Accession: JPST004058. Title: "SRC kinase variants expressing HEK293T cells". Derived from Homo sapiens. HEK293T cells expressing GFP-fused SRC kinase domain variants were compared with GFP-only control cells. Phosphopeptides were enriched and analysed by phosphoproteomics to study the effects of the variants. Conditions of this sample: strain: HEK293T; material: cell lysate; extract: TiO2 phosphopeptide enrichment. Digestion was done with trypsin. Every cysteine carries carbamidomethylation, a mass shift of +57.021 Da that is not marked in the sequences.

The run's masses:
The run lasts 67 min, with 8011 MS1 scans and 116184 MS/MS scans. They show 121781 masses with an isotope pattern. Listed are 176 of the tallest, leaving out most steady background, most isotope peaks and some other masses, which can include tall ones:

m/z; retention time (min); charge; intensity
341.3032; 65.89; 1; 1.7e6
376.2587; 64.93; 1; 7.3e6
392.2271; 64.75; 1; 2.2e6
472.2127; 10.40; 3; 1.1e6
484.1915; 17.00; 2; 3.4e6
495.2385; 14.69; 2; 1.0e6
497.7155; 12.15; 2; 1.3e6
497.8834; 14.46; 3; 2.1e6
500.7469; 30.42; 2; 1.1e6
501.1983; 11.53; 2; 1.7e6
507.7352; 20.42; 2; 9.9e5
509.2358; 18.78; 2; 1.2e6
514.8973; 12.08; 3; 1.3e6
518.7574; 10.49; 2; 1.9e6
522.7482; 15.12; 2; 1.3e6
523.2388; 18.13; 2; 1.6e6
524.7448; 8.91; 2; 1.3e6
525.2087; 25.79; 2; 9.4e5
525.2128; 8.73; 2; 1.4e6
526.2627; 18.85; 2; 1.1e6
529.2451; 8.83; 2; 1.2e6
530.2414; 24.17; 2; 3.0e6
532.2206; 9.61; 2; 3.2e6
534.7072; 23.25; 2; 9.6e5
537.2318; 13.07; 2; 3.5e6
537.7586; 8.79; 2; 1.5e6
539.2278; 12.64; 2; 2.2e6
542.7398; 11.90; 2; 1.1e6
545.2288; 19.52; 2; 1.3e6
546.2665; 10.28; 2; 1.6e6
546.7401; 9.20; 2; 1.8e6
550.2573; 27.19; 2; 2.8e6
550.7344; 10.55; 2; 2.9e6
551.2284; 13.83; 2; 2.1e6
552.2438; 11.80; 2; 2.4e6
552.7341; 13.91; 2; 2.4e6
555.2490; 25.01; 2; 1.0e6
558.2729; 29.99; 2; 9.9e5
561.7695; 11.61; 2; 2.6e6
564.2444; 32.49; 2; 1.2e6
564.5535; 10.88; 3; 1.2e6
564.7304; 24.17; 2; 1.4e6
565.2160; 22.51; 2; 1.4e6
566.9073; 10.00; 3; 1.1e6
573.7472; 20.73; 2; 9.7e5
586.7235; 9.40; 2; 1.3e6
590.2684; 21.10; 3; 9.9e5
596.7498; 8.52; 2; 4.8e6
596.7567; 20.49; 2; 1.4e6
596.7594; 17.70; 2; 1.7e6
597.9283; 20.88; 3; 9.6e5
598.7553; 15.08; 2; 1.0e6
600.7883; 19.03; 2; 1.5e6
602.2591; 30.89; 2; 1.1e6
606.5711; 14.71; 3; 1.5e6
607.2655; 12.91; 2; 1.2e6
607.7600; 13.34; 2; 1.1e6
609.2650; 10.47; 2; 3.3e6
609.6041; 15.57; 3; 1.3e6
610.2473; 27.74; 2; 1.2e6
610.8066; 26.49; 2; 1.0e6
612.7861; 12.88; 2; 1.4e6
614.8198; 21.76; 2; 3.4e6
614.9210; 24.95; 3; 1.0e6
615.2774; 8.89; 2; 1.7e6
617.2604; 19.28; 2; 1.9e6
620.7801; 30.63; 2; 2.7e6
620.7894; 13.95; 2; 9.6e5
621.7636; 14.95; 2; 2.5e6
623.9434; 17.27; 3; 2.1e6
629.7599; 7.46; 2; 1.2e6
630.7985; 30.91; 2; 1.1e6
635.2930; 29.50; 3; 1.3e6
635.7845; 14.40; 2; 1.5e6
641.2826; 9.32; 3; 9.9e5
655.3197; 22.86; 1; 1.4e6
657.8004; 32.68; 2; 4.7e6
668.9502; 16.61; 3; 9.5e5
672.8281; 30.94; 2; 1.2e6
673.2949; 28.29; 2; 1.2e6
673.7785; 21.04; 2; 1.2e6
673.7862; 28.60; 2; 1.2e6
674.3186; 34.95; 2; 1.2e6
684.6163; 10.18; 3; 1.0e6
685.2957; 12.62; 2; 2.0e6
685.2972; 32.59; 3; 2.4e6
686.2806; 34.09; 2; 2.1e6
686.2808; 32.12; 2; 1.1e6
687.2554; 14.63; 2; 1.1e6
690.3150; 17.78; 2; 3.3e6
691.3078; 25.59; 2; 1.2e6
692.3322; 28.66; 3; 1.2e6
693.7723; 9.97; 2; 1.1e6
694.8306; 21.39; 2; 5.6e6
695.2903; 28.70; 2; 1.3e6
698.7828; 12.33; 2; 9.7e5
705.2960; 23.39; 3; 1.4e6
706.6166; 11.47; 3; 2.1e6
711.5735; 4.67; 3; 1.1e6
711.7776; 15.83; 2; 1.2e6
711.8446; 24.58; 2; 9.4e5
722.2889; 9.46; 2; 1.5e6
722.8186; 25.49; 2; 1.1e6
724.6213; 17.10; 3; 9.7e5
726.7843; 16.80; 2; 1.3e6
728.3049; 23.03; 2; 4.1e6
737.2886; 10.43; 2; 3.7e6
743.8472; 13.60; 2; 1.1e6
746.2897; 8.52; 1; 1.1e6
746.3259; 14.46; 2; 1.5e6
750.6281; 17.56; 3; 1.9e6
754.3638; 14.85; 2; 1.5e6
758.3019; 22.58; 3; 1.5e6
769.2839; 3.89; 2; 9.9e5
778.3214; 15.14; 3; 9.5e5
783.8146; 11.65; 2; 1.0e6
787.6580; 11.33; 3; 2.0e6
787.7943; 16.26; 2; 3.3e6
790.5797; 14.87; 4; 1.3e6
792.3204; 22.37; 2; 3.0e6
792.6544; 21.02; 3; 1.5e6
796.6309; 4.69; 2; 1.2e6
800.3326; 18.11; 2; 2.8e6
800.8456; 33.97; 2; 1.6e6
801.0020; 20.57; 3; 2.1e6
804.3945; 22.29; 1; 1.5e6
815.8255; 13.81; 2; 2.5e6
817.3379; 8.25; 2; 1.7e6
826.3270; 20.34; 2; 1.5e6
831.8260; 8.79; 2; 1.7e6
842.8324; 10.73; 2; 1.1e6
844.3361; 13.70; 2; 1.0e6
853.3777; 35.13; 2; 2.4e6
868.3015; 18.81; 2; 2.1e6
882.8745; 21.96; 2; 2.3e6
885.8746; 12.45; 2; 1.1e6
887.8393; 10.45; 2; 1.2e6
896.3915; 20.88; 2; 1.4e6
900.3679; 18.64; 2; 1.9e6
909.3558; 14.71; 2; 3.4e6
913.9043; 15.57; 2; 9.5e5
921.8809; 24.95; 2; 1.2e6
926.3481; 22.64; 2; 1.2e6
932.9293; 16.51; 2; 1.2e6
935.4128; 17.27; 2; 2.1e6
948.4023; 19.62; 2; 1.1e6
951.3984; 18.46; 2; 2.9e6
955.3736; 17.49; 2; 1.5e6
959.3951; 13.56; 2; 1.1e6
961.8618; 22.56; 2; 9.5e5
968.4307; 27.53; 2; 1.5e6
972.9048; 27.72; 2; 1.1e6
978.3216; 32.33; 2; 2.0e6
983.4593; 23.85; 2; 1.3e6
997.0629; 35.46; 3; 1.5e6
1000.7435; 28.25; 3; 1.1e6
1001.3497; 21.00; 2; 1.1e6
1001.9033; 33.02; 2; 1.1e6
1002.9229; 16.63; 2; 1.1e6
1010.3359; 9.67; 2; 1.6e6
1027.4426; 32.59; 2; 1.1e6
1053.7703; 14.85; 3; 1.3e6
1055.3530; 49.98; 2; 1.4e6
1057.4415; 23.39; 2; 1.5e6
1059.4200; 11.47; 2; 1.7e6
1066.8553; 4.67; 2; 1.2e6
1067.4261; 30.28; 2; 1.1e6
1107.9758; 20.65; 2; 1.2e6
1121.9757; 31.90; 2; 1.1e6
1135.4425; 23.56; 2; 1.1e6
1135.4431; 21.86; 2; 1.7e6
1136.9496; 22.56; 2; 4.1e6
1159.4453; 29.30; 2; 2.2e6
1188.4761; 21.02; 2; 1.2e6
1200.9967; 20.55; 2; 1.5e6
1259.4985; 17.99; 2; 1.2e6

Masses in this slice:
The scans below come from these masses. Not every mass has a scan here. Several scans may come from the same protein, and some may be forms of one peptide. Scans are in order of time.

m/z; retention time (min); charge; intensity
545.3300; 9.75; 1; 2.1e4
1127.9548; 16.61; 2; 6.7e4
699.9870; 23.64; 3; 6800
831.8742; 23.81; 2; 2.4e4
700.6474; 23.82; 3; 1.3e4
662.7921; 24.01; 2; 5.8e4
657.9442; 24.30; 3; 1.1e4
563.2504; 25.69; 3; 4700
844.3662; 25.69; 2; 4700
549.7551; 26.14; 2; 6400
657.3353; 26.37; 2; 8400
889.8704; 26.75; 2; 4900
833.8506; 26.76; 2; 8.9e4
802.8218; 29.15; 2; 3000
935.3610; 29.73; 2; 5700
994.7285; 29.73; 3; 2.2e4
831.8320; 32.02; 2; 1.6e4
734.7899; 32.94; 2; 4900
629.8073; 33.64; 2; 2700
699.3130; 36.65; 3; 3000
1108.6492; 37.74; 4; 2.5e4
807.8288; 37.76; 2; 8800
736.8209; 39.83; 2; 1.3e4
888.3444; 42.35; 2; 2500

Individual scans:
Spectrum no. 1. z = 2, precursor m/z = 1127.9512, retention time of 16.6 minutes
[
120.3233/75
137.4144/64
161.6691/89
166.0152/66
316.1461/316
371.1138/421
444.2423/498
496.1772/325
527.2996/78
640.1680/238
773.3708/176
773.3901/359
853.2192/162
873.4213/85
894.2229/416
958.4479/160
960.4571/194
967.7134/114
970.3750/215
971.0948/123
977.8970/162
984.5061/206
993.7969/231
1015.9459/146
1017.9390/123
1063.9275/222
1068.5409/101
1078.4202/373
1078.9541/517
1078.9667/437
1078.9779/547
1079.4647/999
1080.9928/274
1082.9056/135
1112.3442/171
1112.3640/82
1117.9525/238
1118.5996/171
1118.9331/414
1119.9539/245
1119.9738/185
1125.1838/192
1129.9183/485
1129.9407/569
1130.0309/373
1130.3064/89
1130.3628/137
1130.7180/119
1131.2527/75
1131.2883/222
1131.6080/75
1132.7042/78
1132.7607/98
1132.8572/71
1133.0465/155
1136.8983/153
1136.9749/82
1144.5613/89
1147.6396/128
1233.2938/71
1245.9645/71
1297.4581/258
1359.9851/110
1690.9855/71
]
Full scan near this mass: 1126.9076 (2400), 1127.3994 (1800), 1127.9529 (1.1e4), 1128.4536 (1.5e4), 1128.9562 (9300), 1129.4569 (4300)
What each peak is: 316.1461: y(3) | 444.2423: y(4) | 958.4479: y(10) | 977.8970: y(19)++ | 1063.9275: y(21)++ | 640.1680: b(7) | 1112.3442: b(11) | 1297.4581: b(13) | 970.3750: b(20)++ | 1068.5409: y(11)-H2O | 1078.9667: prec-H3PO4++ | 1118.9331: prec-H2O++ | 1079.4647: prec-H3PO4++ M+1
Proposed peptide: GAGDGS(+79.97)DEEVDGKADGAEAKPAE (90%)
From: Myosin-9 (MYH9, P35579)

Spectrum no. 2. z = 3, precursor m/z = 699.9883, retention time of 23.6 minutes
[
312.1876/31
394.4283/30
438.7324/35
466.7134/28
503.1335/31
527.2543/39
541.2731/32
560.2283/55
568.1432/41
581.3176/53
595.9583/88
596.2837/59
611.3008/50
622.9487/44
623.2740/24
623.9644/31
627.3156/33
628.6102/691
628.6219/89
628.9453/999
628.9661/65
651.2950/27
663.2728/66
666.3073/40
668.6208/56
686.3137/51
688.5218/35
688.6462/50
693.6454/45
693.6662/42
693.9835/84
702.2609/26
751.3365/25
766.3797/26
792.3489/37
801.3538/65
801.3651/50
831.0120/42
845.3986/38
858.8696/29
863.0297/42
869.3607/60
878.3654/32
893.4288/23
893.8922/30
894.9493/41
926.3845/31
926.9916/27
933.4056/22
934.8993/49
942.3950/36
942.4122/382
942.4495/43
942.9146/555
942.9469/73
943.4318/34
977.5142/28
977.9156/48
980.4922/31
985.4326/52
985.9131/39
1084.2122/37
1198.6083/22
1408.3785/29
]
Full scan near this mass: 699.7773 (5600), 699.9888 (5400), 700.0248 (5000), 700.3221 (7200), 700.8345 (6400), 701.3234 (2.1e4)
What each peak is: 893.8922: y(13)++ | 942.4122: y(14)++ | 628.6102: y(14)+++ | 666.3073: y(15)+++ | 312.1876: b(3) | 980.4922: b(9) | 792.3489: y(11)-NH3++ | 933.4056: y(14)-H2O++ | 693.9835: prec-H2O+++ | 628.9453: y(14)+++ M+1 | 942.9146: y(14)++ M+1
Proposed peptide: TLPADQKPECRPY(+79.97)WEK (60%); none of these (40%)
From: Alpha-ketoglutarate-dependent dioxygenase FTO (FTO, Q9C0B1), if the peptide is right

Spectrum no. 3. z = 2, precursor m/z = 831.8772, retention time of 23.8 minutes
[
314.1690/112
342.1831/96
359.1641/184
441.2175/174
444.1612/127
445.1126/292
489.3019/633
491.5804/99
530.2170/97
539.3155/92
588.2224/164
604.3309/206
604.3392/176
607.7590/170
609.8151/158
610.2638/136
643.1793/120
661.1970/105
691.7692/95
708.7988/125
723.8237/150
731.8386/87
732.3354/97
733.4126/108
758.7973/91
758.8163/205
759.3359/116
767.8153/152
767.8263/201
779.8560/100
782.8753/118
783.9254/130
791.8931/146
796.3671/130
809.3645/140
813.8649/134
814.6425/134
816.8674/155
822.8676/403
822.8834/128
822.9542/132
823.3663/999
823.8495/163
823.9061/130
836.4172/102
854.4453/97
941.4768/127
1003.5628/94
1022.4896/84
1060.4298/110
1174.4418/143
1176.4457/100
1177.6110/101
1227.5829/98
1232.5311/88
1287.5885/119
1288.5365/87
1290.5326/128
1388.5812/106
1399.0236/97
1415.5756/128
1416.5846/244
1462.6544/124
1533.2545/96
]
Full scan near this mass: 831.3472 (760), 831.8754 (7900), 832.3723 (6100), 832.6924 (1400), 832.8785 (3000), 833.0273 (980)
What each peak is: 489.3019: y(4) | 604.3309: y(5) | 609.8151: y(10)++ | 445.1126: b(3) | 661.1970: b(5) | 530.2170: b(8)++ | 1174.4418: b(9) | 1415.5756: b(11) | 758.8163: b(12)++ | 779.8560: y(12)-NH3++ | 643.1793: b(5)-H2O | 782.8753: prec-H3PO4++ | 822.8676: prec-H2O++ | 823.3663: prec-NH3++
Proposed peptide: SNY(+79.97)SELREDIQTK (95%)
From: LINE-1 retrotransposable element ORF1 protein (L1RE1, Q9UN81)

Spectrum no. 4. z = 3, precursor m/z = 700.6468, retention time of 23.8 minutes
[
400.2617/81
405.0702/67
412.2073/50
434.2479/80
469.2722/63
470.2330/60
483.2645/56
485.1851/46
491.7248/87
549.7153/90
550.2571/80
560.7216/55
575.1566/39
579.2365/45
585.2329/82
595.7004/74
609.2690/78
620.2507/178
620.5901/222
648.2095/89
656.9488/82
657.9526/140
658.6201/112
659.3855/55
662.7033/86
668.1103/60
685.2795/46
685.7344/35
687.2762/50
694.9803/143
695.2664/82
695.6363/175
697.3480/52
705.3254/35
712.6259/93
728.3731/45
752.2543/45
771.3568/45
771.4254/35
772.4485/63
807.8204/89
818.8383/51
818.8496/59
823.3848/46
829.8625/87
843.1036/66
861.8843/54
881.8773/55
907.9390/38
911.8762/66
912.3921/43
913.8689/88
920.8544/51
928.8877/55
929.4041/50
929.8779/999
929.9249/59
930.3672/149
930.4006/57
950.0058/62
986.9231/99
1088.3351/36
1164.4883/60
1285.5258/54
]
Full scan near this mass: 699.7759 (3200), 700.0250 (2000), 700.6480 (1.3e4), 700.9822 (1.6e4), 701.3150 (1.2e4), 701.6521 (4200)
What each peak is: 400.2617: y(3) | 771.4254: y(6) | 929.8779: y(14)++ | 620.2507: y(14)+++ | 657.9526: y(15)+++ | 928.8877: b(14)++ | 579.2365: y(8)-NH3++ | 1285.5258: y(9)-H2O | 807.8204: y(12)-H2O++ | 920.8544: y(14)-H2O++ | 694.9803: prec-NH3+++ | 485.1851: PEEE internal | 620.5901: y(14)+++ M+1
Proposed peptide: KLPEEEAECY(+79.97)FHSRPK (90%)
From: Pyridoxine-5'-phosphate oxidase (PNPO, Q9NVS9)

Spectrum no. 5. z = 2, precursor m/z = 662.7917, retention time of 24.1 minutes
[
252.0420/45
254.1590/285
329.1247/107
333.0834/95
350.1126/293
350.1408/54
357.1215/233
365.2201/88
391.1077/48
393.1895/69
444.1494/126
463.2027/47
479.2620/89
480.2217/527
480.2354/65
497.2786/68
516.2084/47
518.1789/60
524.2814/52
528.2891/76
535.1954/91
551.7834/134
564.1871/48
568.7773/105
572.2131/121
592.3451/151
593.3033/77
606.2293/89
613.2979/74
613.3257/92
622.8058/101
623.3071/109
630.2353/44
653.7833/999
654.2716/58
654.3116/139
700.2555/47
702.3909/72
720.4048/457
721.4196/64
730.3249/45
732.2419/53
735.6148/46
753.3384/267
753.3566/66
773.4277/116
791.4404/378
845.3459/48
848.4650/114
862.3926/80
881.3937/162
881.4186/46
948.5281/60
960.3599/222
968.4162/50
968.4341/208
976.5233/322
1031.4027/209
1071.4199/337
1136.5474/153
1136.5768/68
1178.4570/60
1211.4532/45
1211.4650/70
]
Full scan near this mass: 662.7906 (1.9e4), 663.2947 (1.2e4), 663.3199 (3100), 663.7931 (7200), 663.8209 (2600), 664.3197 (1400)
What each peak is: 365.2201: y(3) | 1071.4199: y(9) | 254.1590: b(2) | 845.3459: b(7) | 960.3599: b(8) | 1031.4027: b(9) | 516.2084: b(9)++ | 1178.4570: b(10) | 753.3566: y(7)-H2O | 653.7833: prec-H2O++ | 654.2716: prec-NH3++
Proposed peptide: RPGY(+79.97)GAYDAFK (65%); RPGYGAY(+79.97)DAFK (35%)
Same sequence; the site is what is uncertain.
From: Eukaryotic translation initiation factor 2 subunit 1 (EIF2S1, P05198)

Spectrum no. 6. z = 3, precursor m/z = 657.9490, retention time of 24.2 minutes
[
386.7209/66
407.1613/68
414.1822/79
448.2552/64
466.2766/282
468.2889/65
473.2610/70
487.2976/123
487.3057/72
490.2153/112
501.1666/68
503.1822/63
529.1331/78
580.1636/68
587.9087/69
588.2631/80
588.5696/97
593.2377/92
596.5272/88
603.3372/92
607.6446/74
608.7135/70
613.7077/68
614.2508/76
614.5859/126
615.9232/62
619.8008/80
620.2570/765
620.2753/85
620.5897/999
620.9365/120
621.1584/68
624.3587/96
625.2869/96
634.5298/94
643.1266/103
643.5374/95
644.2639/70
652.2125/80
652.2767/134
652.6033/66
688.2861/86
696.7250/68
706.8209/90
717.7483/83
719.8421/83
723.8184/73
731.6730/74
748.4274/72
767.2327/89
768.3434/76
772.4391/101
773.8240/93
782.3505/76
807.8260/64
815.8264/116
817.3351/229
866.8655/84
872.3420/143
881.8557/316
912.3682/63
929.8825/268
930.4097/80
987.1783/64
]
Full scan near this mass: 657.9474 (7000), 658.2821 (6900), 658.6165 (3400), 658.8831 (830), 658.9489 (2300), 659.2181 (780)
What each peak is: 487.2976: y(4) | 624.3587: y(5) | 652.2767: y(9)++ | 929.8825: y(14)++ | 620.2570: y(14)+++ | 807.8260: y(12)-H2O++ | 872.3420: y(13)-H2O++ | 625.2869: prec-H3PO4+++ | 620.5897: y(14)+++ M+1
Proposed peptide: LPEEEAECY(+79.97)FHSRPK (90%)
From: Pyridoxine-5'-phosphate oxidase (PNPO, Q9NVS9)

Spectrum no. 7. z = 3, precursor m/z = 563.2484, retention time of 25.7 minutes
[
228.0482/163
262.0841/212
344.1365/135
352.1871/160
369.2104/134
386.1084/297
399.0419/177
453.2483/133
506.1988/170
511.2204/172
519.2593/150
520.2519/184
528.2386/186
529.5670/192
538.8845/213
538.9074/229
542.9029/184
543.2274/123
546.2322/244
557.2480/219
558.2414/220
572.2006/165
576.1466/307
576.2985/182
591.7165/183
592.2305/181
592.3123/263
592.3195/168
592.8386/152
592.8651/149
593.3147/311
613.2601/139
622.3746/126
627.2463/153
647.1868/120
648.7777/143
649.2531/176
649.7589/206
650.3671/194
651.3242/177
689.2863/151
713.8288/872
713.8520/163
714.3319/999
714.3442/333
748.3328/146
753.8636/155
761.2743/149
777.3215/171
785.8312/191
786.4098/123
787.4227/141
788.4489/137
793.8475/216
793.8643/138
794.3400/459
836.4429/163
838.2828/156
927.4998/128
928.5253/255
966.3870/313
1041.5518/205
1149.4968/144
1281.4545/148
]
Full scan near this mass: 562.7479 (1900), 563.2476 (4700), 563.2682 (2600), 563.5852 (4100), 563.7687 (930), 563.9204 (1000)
What each peak is: 927.4998: y(8) | 1041.5518: y(9) | 592.3195: y(11)++ | 713.8288: y(12)++ | 793.8475: y(13)++ | 529.5670: y(13)+++ | 262.0841: b(2) | 576.1466: b(4) | 647.1868: b(5) | 649.2531: b(11)++ | 557.2480: prec-H2O+++ | 649.7589: b(11)++ M+1 | 714.3319: y(12)++ M+1
Proposed peptide: TCY(+79.97)AANPRPDALMK (99%)
From: Insulin gene enhancer protein ISL-2 (ISL2, Q96A47) (or a close relative)

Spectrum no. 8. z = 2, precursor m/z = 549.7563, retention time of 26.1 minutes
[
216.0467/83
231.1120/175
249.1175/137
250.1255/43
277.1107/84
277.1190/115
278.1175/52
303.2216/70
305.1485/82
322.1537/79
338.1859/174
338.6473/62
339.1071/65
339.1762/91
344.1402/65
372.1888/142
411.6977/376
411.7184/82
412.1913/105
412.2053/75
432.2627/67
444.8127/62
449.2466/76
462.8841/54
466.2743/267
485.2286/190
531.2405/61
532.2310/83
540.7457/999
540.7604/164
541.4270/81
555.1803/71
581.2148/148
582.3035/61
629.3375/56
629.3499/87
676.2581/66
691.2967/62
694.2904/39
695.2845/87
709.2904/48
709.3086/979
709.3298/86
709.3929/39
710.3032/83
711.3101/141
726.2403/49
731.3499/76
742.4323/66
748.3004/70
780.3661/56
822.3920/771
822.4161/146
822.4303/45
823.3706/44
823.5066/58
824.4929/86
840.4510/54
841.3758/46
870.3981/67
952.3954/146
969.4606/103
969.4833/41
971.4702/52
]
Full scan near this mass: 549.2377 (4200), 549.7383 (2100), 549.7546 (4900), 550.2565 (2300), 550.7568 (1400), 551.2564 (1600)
What each peak is: 466.2743: y(3) | 709.3086: y(4) | 822.3920: y(5) | 411.6977: y(5)++ | 969.4606: y(6) | 485.2286: y(6)++ | 277.1190: b(2) | 952.3954: b(6) | 449.2466: y(3)-NH3 | 691.2967: y(4)-H2O | 372.1888: b(3)-H2O | 540.7457: prec-H2O++
Proposed peptide: EFLY(+79.97)YRK (95%)
From: SURP and G-patch domain-containing protein 1 (SUGP1, Q8IWZ8)

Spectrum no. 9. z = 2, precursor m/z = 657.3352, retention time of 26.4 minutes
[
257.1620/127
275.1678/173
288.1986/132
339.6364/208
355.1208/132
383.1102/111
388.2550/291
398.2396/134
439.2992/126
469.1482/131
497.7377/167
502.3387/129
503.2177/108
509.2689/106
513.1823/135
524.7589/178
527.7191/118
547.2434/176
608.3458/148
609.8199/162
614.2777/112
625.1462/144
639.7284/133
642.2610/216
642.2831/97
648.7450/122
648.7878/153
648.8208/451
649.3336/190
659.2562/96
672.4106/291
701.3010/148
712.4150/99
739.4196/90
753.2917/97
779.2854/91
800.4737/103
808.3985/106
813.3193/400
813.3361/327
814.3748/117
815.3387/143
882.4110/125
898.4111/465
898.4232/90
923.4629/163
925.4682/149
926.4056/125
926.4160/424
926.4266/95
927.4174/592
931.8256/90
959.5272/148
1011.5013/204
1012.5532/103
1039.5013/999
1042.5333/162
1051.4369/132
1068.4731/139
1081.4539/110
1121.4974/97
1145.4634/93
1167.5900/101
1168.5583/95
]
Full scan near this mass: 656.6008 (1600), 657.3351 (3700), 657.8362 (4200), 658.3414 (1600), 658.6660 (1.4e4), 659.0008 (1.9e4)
What each peak is: 275.1678: y(2) | 388.2550: y(3) | 672.4106: y(6) | 642.2610: b(4) | 813.3361: b(6) | 926.4160: b(7) | 1039.5013: b(8) | 257.1620: y(2)-H2O | 383.1102: b(2)-NH3 | 898.4232: a(7) | 1011.5013: a(8) | 608.3458: prec-H3PO4++ | 648.8208: prec-NH3++ | 398.2396: LGNI internal
Proposed peptide: Y(+79.97)RELGNIIQK (90%)
From: Methionine aminopeptidase 1 (METAP1, P53582)

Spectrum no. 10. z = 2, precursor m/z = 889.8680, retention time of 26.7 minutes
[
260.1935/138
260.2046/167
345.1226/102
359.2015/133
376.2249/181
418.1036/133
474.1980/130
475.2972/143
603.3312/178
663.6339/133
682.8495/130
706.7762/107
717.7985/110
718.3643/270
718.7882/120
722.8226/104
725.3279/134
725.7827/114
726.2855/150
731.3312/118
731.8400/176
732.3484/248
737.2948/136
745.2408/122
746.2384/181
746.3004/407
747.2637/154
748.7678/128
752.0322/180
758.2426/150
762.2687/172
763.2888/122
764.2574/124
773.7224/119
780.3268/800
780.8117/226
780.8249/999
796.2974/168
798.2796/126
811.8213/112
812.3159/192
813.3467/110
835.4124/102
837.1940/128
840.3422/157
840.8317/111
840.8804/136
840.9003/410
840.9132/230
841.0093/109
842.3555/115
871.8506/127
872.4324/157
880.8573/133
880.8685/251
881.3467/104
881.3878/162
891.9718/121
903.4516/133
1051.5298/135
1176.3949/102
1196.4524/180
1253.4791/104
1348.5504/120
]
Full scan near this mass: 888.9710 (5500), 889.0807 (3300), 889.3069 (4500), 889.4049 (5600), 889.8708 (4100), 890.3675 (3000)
What each peak is: 260.1935: y(2) | 603.3312: y(5) | 718.3643: y(6) | 903.4516: y(8) | 717.7985: y(12)++ | 746.3004: y(13)++ | 811.8213: y(14)++ | 840.3422: y(15)++ | 1176.3949: b(11) | 737.2948: y(13)-H2O++ | 840.8804: prec-H3PO4++ | 880.8685: prec-H2O++ | 881.3467: prec-NH3++ | 812.3159: y(14)++ M+1
Proposed peptide: VGMGSS(+79.97)YNGQDEVDIK (50%); VGMGS(+79.97)SYNGQDEVDIK (30%); VGMGSSY(+79.97)NGQDEVDIK (20%)
Same sequence; the site is what is uncertain.
From: Alpha-ketoglutarate-dependent dioxygenase FTO (FTO, Q9C0B1)

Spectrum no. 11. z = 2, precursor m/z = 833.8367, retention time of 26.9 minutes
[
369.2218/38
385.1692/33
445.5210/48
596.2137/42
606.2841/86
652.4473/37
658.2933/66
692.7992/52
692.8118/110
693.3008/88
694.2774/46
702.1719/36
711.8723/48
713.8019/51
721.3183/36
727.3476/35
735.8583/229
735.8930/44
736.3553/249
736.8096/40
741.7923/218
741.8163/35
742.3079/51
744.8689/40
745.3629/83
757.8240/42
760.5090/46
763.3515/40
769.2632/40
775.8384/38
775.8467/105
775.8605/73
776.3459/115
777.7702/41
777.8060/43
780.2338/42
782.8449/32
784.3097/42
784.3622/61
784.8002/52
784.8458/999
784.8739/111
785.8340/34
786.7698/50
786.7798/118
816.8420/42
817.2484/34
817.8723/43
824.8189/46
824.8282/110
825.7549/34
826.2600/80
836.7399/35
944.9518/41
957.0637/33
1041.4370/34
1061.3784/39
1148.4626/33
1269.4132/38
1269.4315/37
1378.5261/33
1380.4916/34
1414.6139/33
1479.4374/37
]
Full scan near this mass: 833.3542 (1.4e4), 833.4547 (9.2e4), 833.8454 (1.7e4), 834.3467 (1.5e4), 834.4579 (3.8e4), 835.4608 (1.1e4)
What each peak is: 606.2841: y(6) | 658.2933: y(11)++ | 741.7923: y(12)++ | 1061.3784: b(8) | 692.7992: y(12)-H3PO4++ | 784.8458: prec-H3PO4++ | 824.8282: prec-H2O++ | 693.3008: y(12)-H3PO4++ M+1
Proposed peptide: SPS(+79.97)RSS(+79.97)WLSTEGGR (35%); SPS(+79.97)RS(+79.97)SWLSTEGGR (30%); SPSRS(+79.97)S(+79.97)WLSTEGGR (15%); none of these (20%)
Same sequence; the site is what is uncertain.
From: Rab11 family-interacting protein 5 (RAB11FIP5, Q9BXF6), if the peptide is right

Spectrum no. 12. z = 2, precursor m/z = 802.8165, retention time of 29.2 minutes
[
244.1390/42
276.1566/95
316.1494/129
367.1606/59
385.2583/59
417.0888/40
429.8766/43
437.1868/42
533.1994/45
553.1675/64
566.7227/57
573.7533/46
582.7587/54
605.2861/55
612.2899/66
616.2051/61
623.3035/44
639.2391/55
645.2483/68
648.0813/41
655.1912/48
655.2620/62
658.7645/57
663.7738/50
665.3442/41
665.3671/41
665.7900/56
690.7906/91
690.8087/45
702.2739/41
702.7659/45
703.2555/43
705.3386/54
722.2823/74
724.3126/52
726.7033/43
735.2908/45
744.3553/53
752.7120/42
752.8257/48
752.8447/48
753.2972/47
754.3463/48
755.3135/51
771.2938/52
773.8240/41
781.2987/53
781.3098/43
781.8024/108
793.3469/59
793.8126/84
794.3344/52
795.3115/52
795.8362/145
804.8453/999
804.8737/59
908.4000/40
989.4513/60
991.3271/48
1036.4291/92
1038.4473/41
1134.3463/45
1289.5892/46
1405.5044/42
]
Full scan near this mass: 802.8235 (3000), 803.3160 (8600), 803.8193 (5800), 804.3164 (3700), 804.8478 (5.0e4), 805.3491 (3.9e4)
What each peak is: 385.2583: y(3) | 744.3553: y(6) | 989.4513: y(8) | 645.2483: y(10)++ | 702.7659: y(11)++ | 316.1494: b(3) | 616.2051: b(5) | 793.8126: prec-H2O++
Proposed peptide: TVDGY(+79.97)MNEDDLPR (90%)
From: Cell division cycle-associated protein 7 (CDCA7, Q9BWT1)

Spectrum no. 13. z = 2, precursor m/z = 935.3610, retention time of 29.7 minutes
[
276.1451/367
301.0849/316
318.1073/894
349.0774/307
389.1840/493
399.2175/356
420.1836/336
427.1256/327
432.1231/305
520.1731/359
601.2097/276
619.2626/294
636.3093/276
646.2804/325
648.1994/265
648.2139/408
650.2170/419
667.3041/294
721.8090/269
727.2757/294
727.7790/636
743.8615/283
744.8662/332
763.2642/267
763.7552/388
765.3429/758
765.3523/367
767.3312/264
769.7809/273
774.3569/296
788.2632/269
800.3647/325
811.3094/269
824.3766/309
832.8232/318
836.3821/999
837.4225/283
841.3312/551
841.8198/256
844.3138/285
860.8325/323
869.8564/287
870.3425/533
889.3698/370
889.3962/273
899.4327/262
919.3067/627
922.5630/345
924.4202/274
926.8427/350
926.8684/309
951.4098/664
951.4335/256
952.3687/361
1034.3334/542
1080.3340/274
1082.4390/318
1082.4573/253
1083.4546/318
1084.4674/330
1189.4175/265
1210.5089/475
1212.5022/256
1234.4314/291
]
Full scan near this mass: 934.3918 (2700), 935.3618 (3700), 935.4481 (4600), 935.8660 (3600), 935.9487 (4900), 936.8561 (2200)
What each peak is: 636.3093: y(5) | 765.3429: y(6) | 836.3821: y(7) | 951.4098: y(8) | 1082.4573: y(9) | 1210.5089: y(10) | 727.2757: y(11)++ | 841.3312: y(13)++ | 318.1073: b(3) | 788.2632: b(6) | 919.3067: b(7) | 1034.3334: b(8) | 1234.4314: b(10) | 832.8232: y(13)-NH3++ | 860.8325: y(14)-H2O++ | 926.8427: prec-NH3++ | 1083.4546: y(9) M+1 | 1084.4674: y(9) M+2
Proposed peptide: MGEVY(+79.97)QMDAESCIEK (99%)
From: Very large A-kinase anchor protein (CRYBG3, Q68DQ2)

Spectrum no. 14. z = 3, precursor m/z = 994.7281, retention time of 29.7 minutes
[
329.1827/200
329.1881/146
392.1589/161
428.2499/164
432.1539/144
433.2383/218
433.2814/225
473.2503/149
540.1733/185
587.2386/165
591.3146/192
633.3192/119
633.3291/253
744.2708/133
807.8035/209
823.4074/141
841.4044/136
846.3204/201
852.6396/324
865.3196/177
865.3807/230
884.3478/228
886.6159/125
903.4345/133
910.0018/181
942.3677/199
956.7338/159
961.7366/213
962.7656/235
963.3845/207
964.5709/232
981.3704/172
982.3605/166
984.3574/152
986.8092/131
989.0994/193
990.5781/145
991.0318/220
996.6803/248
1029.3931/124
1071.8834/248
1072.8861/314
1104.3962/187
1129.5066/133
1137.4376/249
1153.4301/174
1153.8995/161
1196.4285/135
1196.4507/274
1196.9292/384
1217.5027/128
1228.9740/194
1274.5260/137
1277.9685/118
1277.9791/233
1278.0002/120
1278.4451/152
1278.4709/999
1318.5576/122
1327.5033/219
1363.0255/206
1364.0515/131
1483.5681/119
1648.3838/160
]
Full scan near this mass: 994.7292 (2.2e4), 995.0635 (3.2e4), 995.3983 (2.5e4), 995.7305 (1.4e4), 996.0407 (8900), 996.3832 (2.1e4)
What each peak is: 1137.4376: y(9) | 1196.4285: y(20)++ | 1277.9685: y(21)++ | 1327.5033: y(22)++ | 1363.0255: y(23)++ | 329.1827: b(4) | 428.2499: b(5) | 591.3146: b(6) | 841.4044: b(8) | 1217.5027: b(11) | 1274.5260: b(12) | 846.3204: y(14)-NH3++ | 1228.9740: y(21)-H3PO4++ | 823.4074: b(8)-H2O
Proposed peptide: SAVAVYSYSCEGPEEESEDDS(+79.97)HLEGR (60%); SAVAVYSYSCEGPEEES(+79.97)EDDSHLEGR (20%); none of these (20%)
Same sequence; the site is what is uncertain.
From: Alpha-ketoglutarate-dependent dioxygenase FTO (FTO, Q9C0B1)

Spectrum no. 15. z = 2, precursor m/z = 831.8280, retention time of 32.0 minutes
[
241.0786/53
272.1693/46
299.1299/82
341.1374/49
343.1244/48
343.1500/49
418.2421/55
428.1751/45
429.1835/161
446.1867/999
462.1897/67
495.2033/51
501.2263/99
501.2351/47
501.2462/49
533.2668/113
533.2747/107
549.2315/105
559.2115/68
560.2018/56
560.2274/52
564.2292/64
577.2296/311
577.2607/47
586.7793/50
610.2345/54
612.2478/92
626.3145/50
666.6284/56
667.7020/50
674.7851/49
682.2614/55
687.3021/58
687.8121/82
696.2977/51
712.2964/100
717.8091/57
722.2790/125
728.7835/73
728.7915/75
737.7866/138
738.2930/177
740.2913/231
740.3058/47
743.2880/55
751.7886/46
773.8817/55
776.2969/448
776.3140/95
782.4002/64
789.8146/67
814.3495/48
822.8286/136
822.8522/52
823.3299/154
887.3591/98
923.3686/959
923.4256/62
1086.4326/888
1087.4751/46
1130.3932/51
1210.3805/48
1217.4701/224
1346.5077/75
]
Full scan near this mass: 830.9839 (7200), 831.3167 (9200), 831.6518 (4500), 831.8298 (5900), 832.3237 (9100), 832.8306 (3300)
What each peak is: 418.2421: y(4) | 533.2668: y(5) | 776.2969: y(6) | 923.3686: y(7) | 462.1897: y(7)++ | 1086.4326: y(8) | 1217.4701: y(9) | 1346.5077: y(10) | 737.7866: y(11)++ | 446.1867: b(4) | 577.2296: b(5) | 740.2913: b(6) | 887.3591: b(7) | 1130.3932: b(8) | 728.7835: y(11)-H2O++ | 299.1299: b(3)-H2O | 428.1751: b(4)-H2O | 559.2115: b(5)-H2O | 560.2018: b(5)-NH3 | 722.2790: b(6)-H2O | 549.2315: a(5) | 712.2964: a(6) | 822.8286: prec-H2O++ | 823.3299: prec-NH3++ | 738.2930: y(11)++ M+1
Proposed peptide: STQEMYFY(+79.97)DGVSR (99%)
From: Glutamate-rich protein 1 (ERICH1, Q86X53)

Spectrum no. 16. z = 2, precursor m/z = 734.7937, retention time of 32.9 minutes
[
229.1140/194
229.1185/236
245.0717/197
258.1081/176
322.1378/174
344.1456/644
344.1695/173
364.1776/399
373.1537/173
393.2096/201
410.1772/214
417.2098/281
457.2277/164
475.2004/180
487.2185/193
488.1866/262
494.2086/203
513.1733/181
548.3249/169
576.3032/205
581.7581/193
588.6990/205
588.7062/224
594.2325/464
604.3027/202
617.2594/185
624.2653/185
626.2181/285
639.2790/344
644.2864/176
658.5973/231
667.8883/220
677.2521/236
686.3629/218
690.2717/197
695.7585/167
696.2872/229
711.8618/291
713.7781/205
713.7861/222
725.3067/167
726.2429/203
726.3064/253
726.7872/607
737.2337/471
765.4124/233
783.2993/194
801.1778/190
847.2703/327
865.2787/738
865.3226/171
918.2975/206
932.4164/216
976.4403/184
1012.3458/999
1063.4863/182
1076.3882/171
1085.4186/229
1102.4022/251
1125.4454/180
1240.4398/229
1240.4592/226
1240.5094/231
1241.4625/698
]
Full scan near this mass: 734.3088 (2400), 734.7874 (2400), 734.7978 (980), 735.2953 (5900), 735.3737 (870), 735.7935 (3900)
What each peak is: 865.2787: y(6) | 1012.3458: y(7) | 1125.4454: y(8) | 1240.4592: y(9) | 229.1185: b(2) | 344.1456: b(3) | 457.2277: b(4) | 604.3027: b(5) | 475.2004: y(4)-H2O | 847.2703: y(6)-H2O | 576.3032: a(5)
Proposed peptide: VEDLFEY(+79.97)EGCK (90%)
From: Cyclin-dependent kinase 8 (CDK8, P49336) (or a close relative)

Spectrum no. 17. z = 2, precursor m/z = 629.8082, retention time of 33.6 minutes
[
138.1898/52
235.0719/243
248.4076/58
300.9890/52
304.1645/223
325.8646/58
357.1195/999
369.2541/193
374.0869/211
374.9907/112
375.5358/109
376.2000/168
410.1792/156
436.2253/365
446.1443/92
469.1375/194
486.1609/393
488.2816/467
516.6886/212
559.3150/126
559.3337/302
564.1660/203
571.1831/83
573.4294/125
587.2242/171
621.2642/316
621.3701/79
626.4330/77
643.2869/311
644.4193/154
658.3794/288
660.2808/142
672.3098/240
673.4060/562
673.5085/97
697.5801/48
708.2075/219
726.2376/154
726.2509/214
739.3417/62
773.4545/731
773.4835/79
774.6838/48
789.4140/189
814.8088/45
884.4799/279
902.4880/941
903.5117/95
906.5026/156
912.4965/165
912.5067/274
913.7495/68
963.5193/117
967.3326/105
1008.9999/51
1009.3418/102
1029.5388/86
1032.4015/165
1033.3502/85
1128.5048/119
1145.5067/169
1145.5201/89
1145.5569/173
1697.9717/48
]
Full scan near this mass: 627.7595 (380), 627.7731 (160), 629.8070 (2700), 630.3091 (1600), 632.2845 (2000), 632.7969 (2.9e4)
What each peak is: 304.1645: y(2) | 488.2816: y(4) | 559.3150: y(5) | 773.4545: y(7) | 902.4880: y(8) | 1145.5201: y(9) | 357.1195: b(2) | 486.1609: b(3) | 884.4799: y(8)-H2O | 1128.5048: y(9)-NH3
Proposed peptide: IY(+79.97)ETLALAER (99%)
From: Lariat debranching enzyme (DBR1, Q9UK59)

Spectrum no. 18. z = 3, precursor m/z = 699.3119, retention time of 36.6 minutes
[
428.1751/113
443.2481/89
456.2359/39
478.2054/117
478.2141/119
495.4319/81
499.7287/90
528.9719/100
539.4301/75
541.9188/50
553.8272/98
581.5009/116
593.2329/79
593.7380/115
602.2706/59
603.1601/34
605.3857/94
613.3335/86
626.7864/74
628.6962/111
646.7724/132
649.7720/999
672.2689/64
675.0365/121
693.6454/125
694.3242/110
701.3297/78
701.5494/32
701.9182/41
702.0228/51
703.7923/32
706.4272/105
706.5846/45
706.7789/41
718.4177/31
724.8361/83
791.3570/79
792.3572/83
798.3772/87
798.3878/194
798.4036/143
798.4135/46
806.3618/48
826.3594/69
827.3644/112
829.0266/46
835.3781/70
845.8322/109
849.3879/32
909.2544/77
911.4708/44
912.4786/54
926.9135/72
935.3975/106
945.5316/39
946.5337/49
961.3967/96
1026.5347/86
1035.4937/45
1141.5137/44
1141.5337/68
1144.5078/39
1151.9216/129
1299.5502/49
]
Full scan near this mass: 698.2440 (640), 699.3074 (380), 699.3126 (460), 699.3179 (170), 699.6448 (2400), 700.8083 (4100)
What each peak is: 701.3297: y(5) | 798.3878: y(6) | 911.4708: y(7) | 456.2359: y(7)++ | 1141.5337: y(9) | 791.3570: y(13)++ | 602.2706: b(5) | 826.3594: b(7) | 478.2054: b(8)++ | 593.2329: b(10)++ | 649.7720: b(11)++ | 961.3967: b(16)++ | 626.7864: y(10)-H2O++ | 672.2689: b(6)-NH3 | 693.6454: prec-NH3+++ | 593.7380: b(10)++ M+1
Proposed peptide: RGWDSSHEDDLPVY(+79.97)LAR (99%)
From: Isoform LCRMP-4 of Dihydropyrimidinase-related protein 3 (DPYSL3, Q14195-2)

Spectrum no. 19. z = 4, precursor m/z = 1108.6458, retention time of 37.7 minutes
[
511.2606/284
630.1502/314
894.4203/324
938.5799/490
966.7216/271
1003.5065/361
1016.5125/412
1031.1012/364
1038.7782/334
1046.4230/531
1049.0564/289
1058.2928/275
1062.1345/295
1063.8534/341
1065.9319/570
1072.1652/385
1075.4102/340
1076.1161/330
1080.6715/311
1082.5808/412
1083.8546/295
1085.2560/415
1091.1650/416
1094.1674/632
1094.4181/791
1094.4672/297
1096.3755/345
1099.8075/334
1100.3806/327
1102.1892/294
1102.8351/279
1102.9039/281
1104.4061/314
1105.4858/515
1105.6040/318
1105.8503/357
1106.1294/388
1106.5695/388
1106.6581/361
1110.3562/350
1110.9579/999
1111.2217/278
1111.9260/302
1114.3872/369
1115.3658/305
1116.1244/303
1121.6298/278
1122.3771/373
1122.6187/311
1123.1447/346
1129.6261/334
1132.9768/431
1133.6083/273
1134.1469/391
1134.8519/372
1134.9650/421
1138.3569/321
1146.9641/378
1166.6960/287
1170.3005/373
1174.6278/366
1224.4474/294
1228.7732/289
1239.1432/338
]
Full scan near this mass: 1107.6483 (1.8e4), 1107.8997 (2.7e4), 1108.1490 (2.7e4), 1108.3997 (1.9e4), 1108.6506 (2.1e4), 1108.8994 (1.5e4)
What each peak is: no ion series assigned
Proposed peptide: no peptide assigned

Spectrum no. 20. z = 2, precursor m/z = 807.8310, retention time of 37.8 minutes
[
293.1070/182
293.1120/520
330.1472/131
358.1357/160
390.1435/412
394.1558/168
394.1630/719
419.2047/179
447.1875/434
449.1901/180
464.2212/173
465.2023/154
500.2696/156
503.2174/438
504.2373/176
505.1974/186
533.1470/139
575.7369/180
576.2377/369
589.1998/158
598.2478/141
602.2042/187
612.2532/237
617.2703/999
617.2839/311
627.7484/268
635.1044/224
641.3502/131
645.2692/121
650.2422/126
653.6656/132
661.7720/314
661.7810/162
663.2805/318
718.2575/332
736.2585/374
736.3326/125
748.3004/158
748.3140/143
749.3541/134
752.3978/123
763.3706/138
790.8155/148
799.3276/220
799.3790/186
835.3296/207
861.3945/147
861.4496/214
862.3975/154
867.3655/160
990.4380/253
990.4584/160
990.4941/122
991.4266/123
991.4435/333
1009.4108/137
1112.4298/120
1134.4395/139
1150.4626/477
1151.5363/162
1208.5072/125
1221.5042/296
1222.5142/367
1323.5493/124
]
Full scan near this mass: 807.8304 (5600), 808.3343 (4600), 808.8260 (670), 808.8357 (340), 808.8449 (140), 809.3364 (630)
What each peak is: 390.1435: y(2) | 503.2174: y(3) | 617.2703: y(4) | 748.3140: y(5) | 861.3945: y(6) | 990.4380: y(7) | 1150.4626: y(8) | 575.7369: y(8)++ | 1221.5042: y(9) | 661.7810: y(10)++ | 293.1120: b(2) | 394.1630: b(3) | 465.2023: b(4) | 867.3655: b(7) | 1112.4298: b(9) | 447.1875: b(4)-H2O | 736.2585: b(6)-H2O | 1208.5072: b(10)-NH3 | 799.3276: prec-NH3++ | 602.2042: MNIY(+79.97) internal | 862.3975: y(6) M+1 | 1222.5142: y(9) M+1
Proposed peptide: EYTACELMNIY(+79.97)K (99%)
From: Phenylalanine--tRNA ligase beta subunit (FARSB, Q9NSD9)

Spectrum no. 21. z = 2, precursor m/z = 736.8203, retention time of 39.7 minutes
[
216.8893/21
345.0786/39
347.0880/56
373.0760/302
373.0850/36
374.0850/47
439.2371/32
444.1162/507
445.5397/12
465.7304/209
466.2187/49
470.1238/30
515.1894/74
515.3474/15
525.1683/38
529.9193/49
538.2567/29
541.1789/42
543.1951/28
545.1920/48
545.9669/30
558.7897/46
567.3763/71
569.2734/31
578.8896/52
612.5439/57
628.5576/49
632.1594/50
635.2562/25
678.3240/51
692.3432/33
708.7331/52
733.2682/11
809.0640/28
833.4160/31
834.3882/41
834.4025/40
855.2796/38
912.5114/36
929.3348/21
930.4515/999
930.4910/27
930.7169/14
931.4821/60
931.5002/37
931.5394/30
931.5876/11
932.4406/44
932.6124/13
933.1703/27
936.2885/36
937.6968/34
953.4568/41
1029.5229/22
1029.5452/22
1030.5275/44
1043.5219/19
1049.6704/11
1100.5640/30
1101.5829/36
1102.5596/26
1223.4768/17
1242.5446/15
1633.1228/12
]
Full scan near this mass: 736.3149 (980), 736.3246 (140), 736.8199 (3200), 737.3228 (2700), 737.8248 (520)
What each peak is: 833.4160: y(7) | 930.4515: y(8) | 465.7304: y(8)++ | 1029.5229: y(9) | 1100.5640: y(10) | 373.0760: b(2) | 444.1162: b(3) | 543.1951: b(4) | 525.1683: b(4)-H2O | 1223.4768: b(10)-H2O | 345.0786: a(2) | 515.1894: a(4) | 439.2371: PPMI internal
Proposed peptide: Y(+79.97)EAVPPMIEMGR (90%)
From: Very large A-kinase anchor protein (CRYBG3, Q68DQ2)

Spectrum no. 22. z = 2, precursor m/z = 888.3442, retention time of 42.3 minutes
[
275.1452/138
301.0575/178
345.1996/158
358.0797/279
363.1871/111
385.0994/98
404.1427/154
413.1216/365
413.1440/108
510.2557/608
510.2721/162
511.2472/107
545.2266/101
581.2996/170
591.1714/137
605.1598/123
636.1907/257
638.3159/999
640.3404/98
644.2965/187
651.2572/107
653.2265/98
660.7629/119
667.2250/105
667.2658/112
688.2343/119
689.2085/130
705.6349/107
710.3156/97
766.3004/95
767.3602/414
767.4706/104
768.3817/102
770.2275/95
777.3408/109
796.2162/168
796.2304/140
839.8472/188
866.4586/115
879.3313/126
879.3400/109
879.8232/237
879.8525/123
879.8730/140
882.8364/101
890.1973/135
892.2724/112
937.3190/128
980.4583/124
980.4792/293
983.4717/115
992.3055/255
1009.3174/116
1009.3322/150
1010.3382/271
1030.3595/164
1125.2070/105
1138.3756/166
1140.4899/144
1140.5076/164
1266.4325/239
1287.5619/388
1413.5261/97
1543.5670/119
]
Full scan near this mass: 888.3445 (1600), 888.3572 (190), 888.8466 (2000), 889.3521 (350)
What each peak is: 363.1871: y(3) | 510.2557: y(4) | 581.2996: y(5) | 638.3159: y(6) | 767.3602: y(7) | 980.4583: y(9) | 1140.5076: y(10) | 1287.5619: y(11) | 644.2965: y(11)++ | 301.0575: b(2) | 358.0797: b(3) | 636.1907: b(5) | 796.2162: b(6) | 1009.3322: b(8) | 1138.3756: b(9) | 1266.4325: b(11) | 1413.5261: b(12) | 992.3055: b(8)-NH3 | 879.3400: prec-H2O++ | 879.8232: prec-NH3++
Proposed peptide: Y(+79.97)GGMFCNVEGAFESK (99%)
From: Isoform LCRMP-4 of Dihydropyrimidinase-related protein 3 (DPYSL3, Q14195-2)

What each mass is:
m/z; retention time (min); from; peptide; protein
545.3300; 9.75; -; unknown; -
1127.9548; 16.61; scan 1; GAGDGS(+79.97)DEEVDGKADGAEAKPAE; MYH9
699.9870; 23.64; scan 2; TLPADQKPECRPY(+79.97)WEK (uncertain); FTO, if the peptide is right
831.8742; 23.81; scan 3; SNY(+79.97)SELREDIQTK; L1RE1
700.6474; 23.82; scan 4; KLPEEEAECY(+79.97)FHSRPK; PNPO
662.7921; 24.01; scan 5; RPGY(+79.97)GAYDAFK (site uncertain); EIF2S1
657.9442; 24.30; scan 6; LPEEEAECY(+79.97)FHSRPK; PNPO
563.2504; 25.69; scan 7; TCY(+79.97)AANPRPDALMK; ISL2 (or a close relative)
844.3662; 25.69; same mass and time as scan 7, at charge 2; TCY(+79.97)AANPRPDALMK; ISL2 (or a close relative)
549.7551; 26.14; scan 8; EFLY(+79.97)YRK; SUGP1
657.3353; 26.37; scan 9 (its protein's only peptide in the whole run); Y(+79.97)RELGNIIQK; METAP1 (rests on one peptide)
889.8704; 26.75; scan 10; VGMGSS(+79.97)YNGQDEVDIK (site uncertain); FTO
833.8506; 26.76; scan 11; SPS(+79.97)RSS(+79.97)WLSTEGGR (only a guess); RAB11FIP5, if the peptide is right
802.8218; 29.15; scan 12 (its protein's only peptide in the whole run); TVDGY(+79.97)MNEDDLPR; CDCA7 (rests on one peptide)
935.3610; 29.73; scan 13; MGEVY(+79.97)QMDAESCIEK; CRYBG3
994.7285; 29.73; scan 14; SAVAVYSYSCEGPEEESEDDS(+79.97)HLEGR (site uncertain); FTO
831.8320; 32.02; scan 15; STQEMYFY(+79.97)DGVSR; ERICH1
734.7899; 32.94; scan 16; VEDLFEY(+79.97)EGCK; CDK8 (or a close relative)
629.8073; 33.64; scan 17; IY(+79.97)ETLALAER; DBR1
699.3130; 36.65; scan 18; RGWDSSHEDDLPVY(+79.97)LAR; DPYSL3
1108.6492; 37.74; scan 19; unknown; -
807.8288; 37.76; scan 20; EYTACELMNIY(+79.97)K; FARSB
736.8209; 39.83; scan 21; Y(+79.97)EAVPPMIEMGR; CRYBG3
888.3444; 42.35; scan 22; Y(+79.97)GGMFCNVEGAFESK; DPYSL3

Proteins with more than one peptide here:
- Scans 4 and 6: 2 peptides of Pyridoxine-5'-phosphate oxidase (PNPO, Q9NVS9). These scans cover residues 148-163 of its 261 residues.
- Scans 10 and 14: 2 peptides of Alpha-ketoglutarate-dependent dioxygenase FTO (FTO, Q9C0B1). These scans cover residues 179-194 and 240-265 of its 505 residues. Scan 2 may belong here too.
- Scans 13 and 21: 2 peptides of Very large A-kinase anchor protein (CRYBG3, Q68DQ2). These scans cover residues 1561-1572 and 1594-1608 of its 2970 residues.
- Scans 18 and 22: 2 peptides of Isoform LCRMP-4 of Dihydropyrimidinase-related protein 3 (DPYSL3, Q14195-2). These scans cover residues 6-22 and 34-48 of its 684 residues.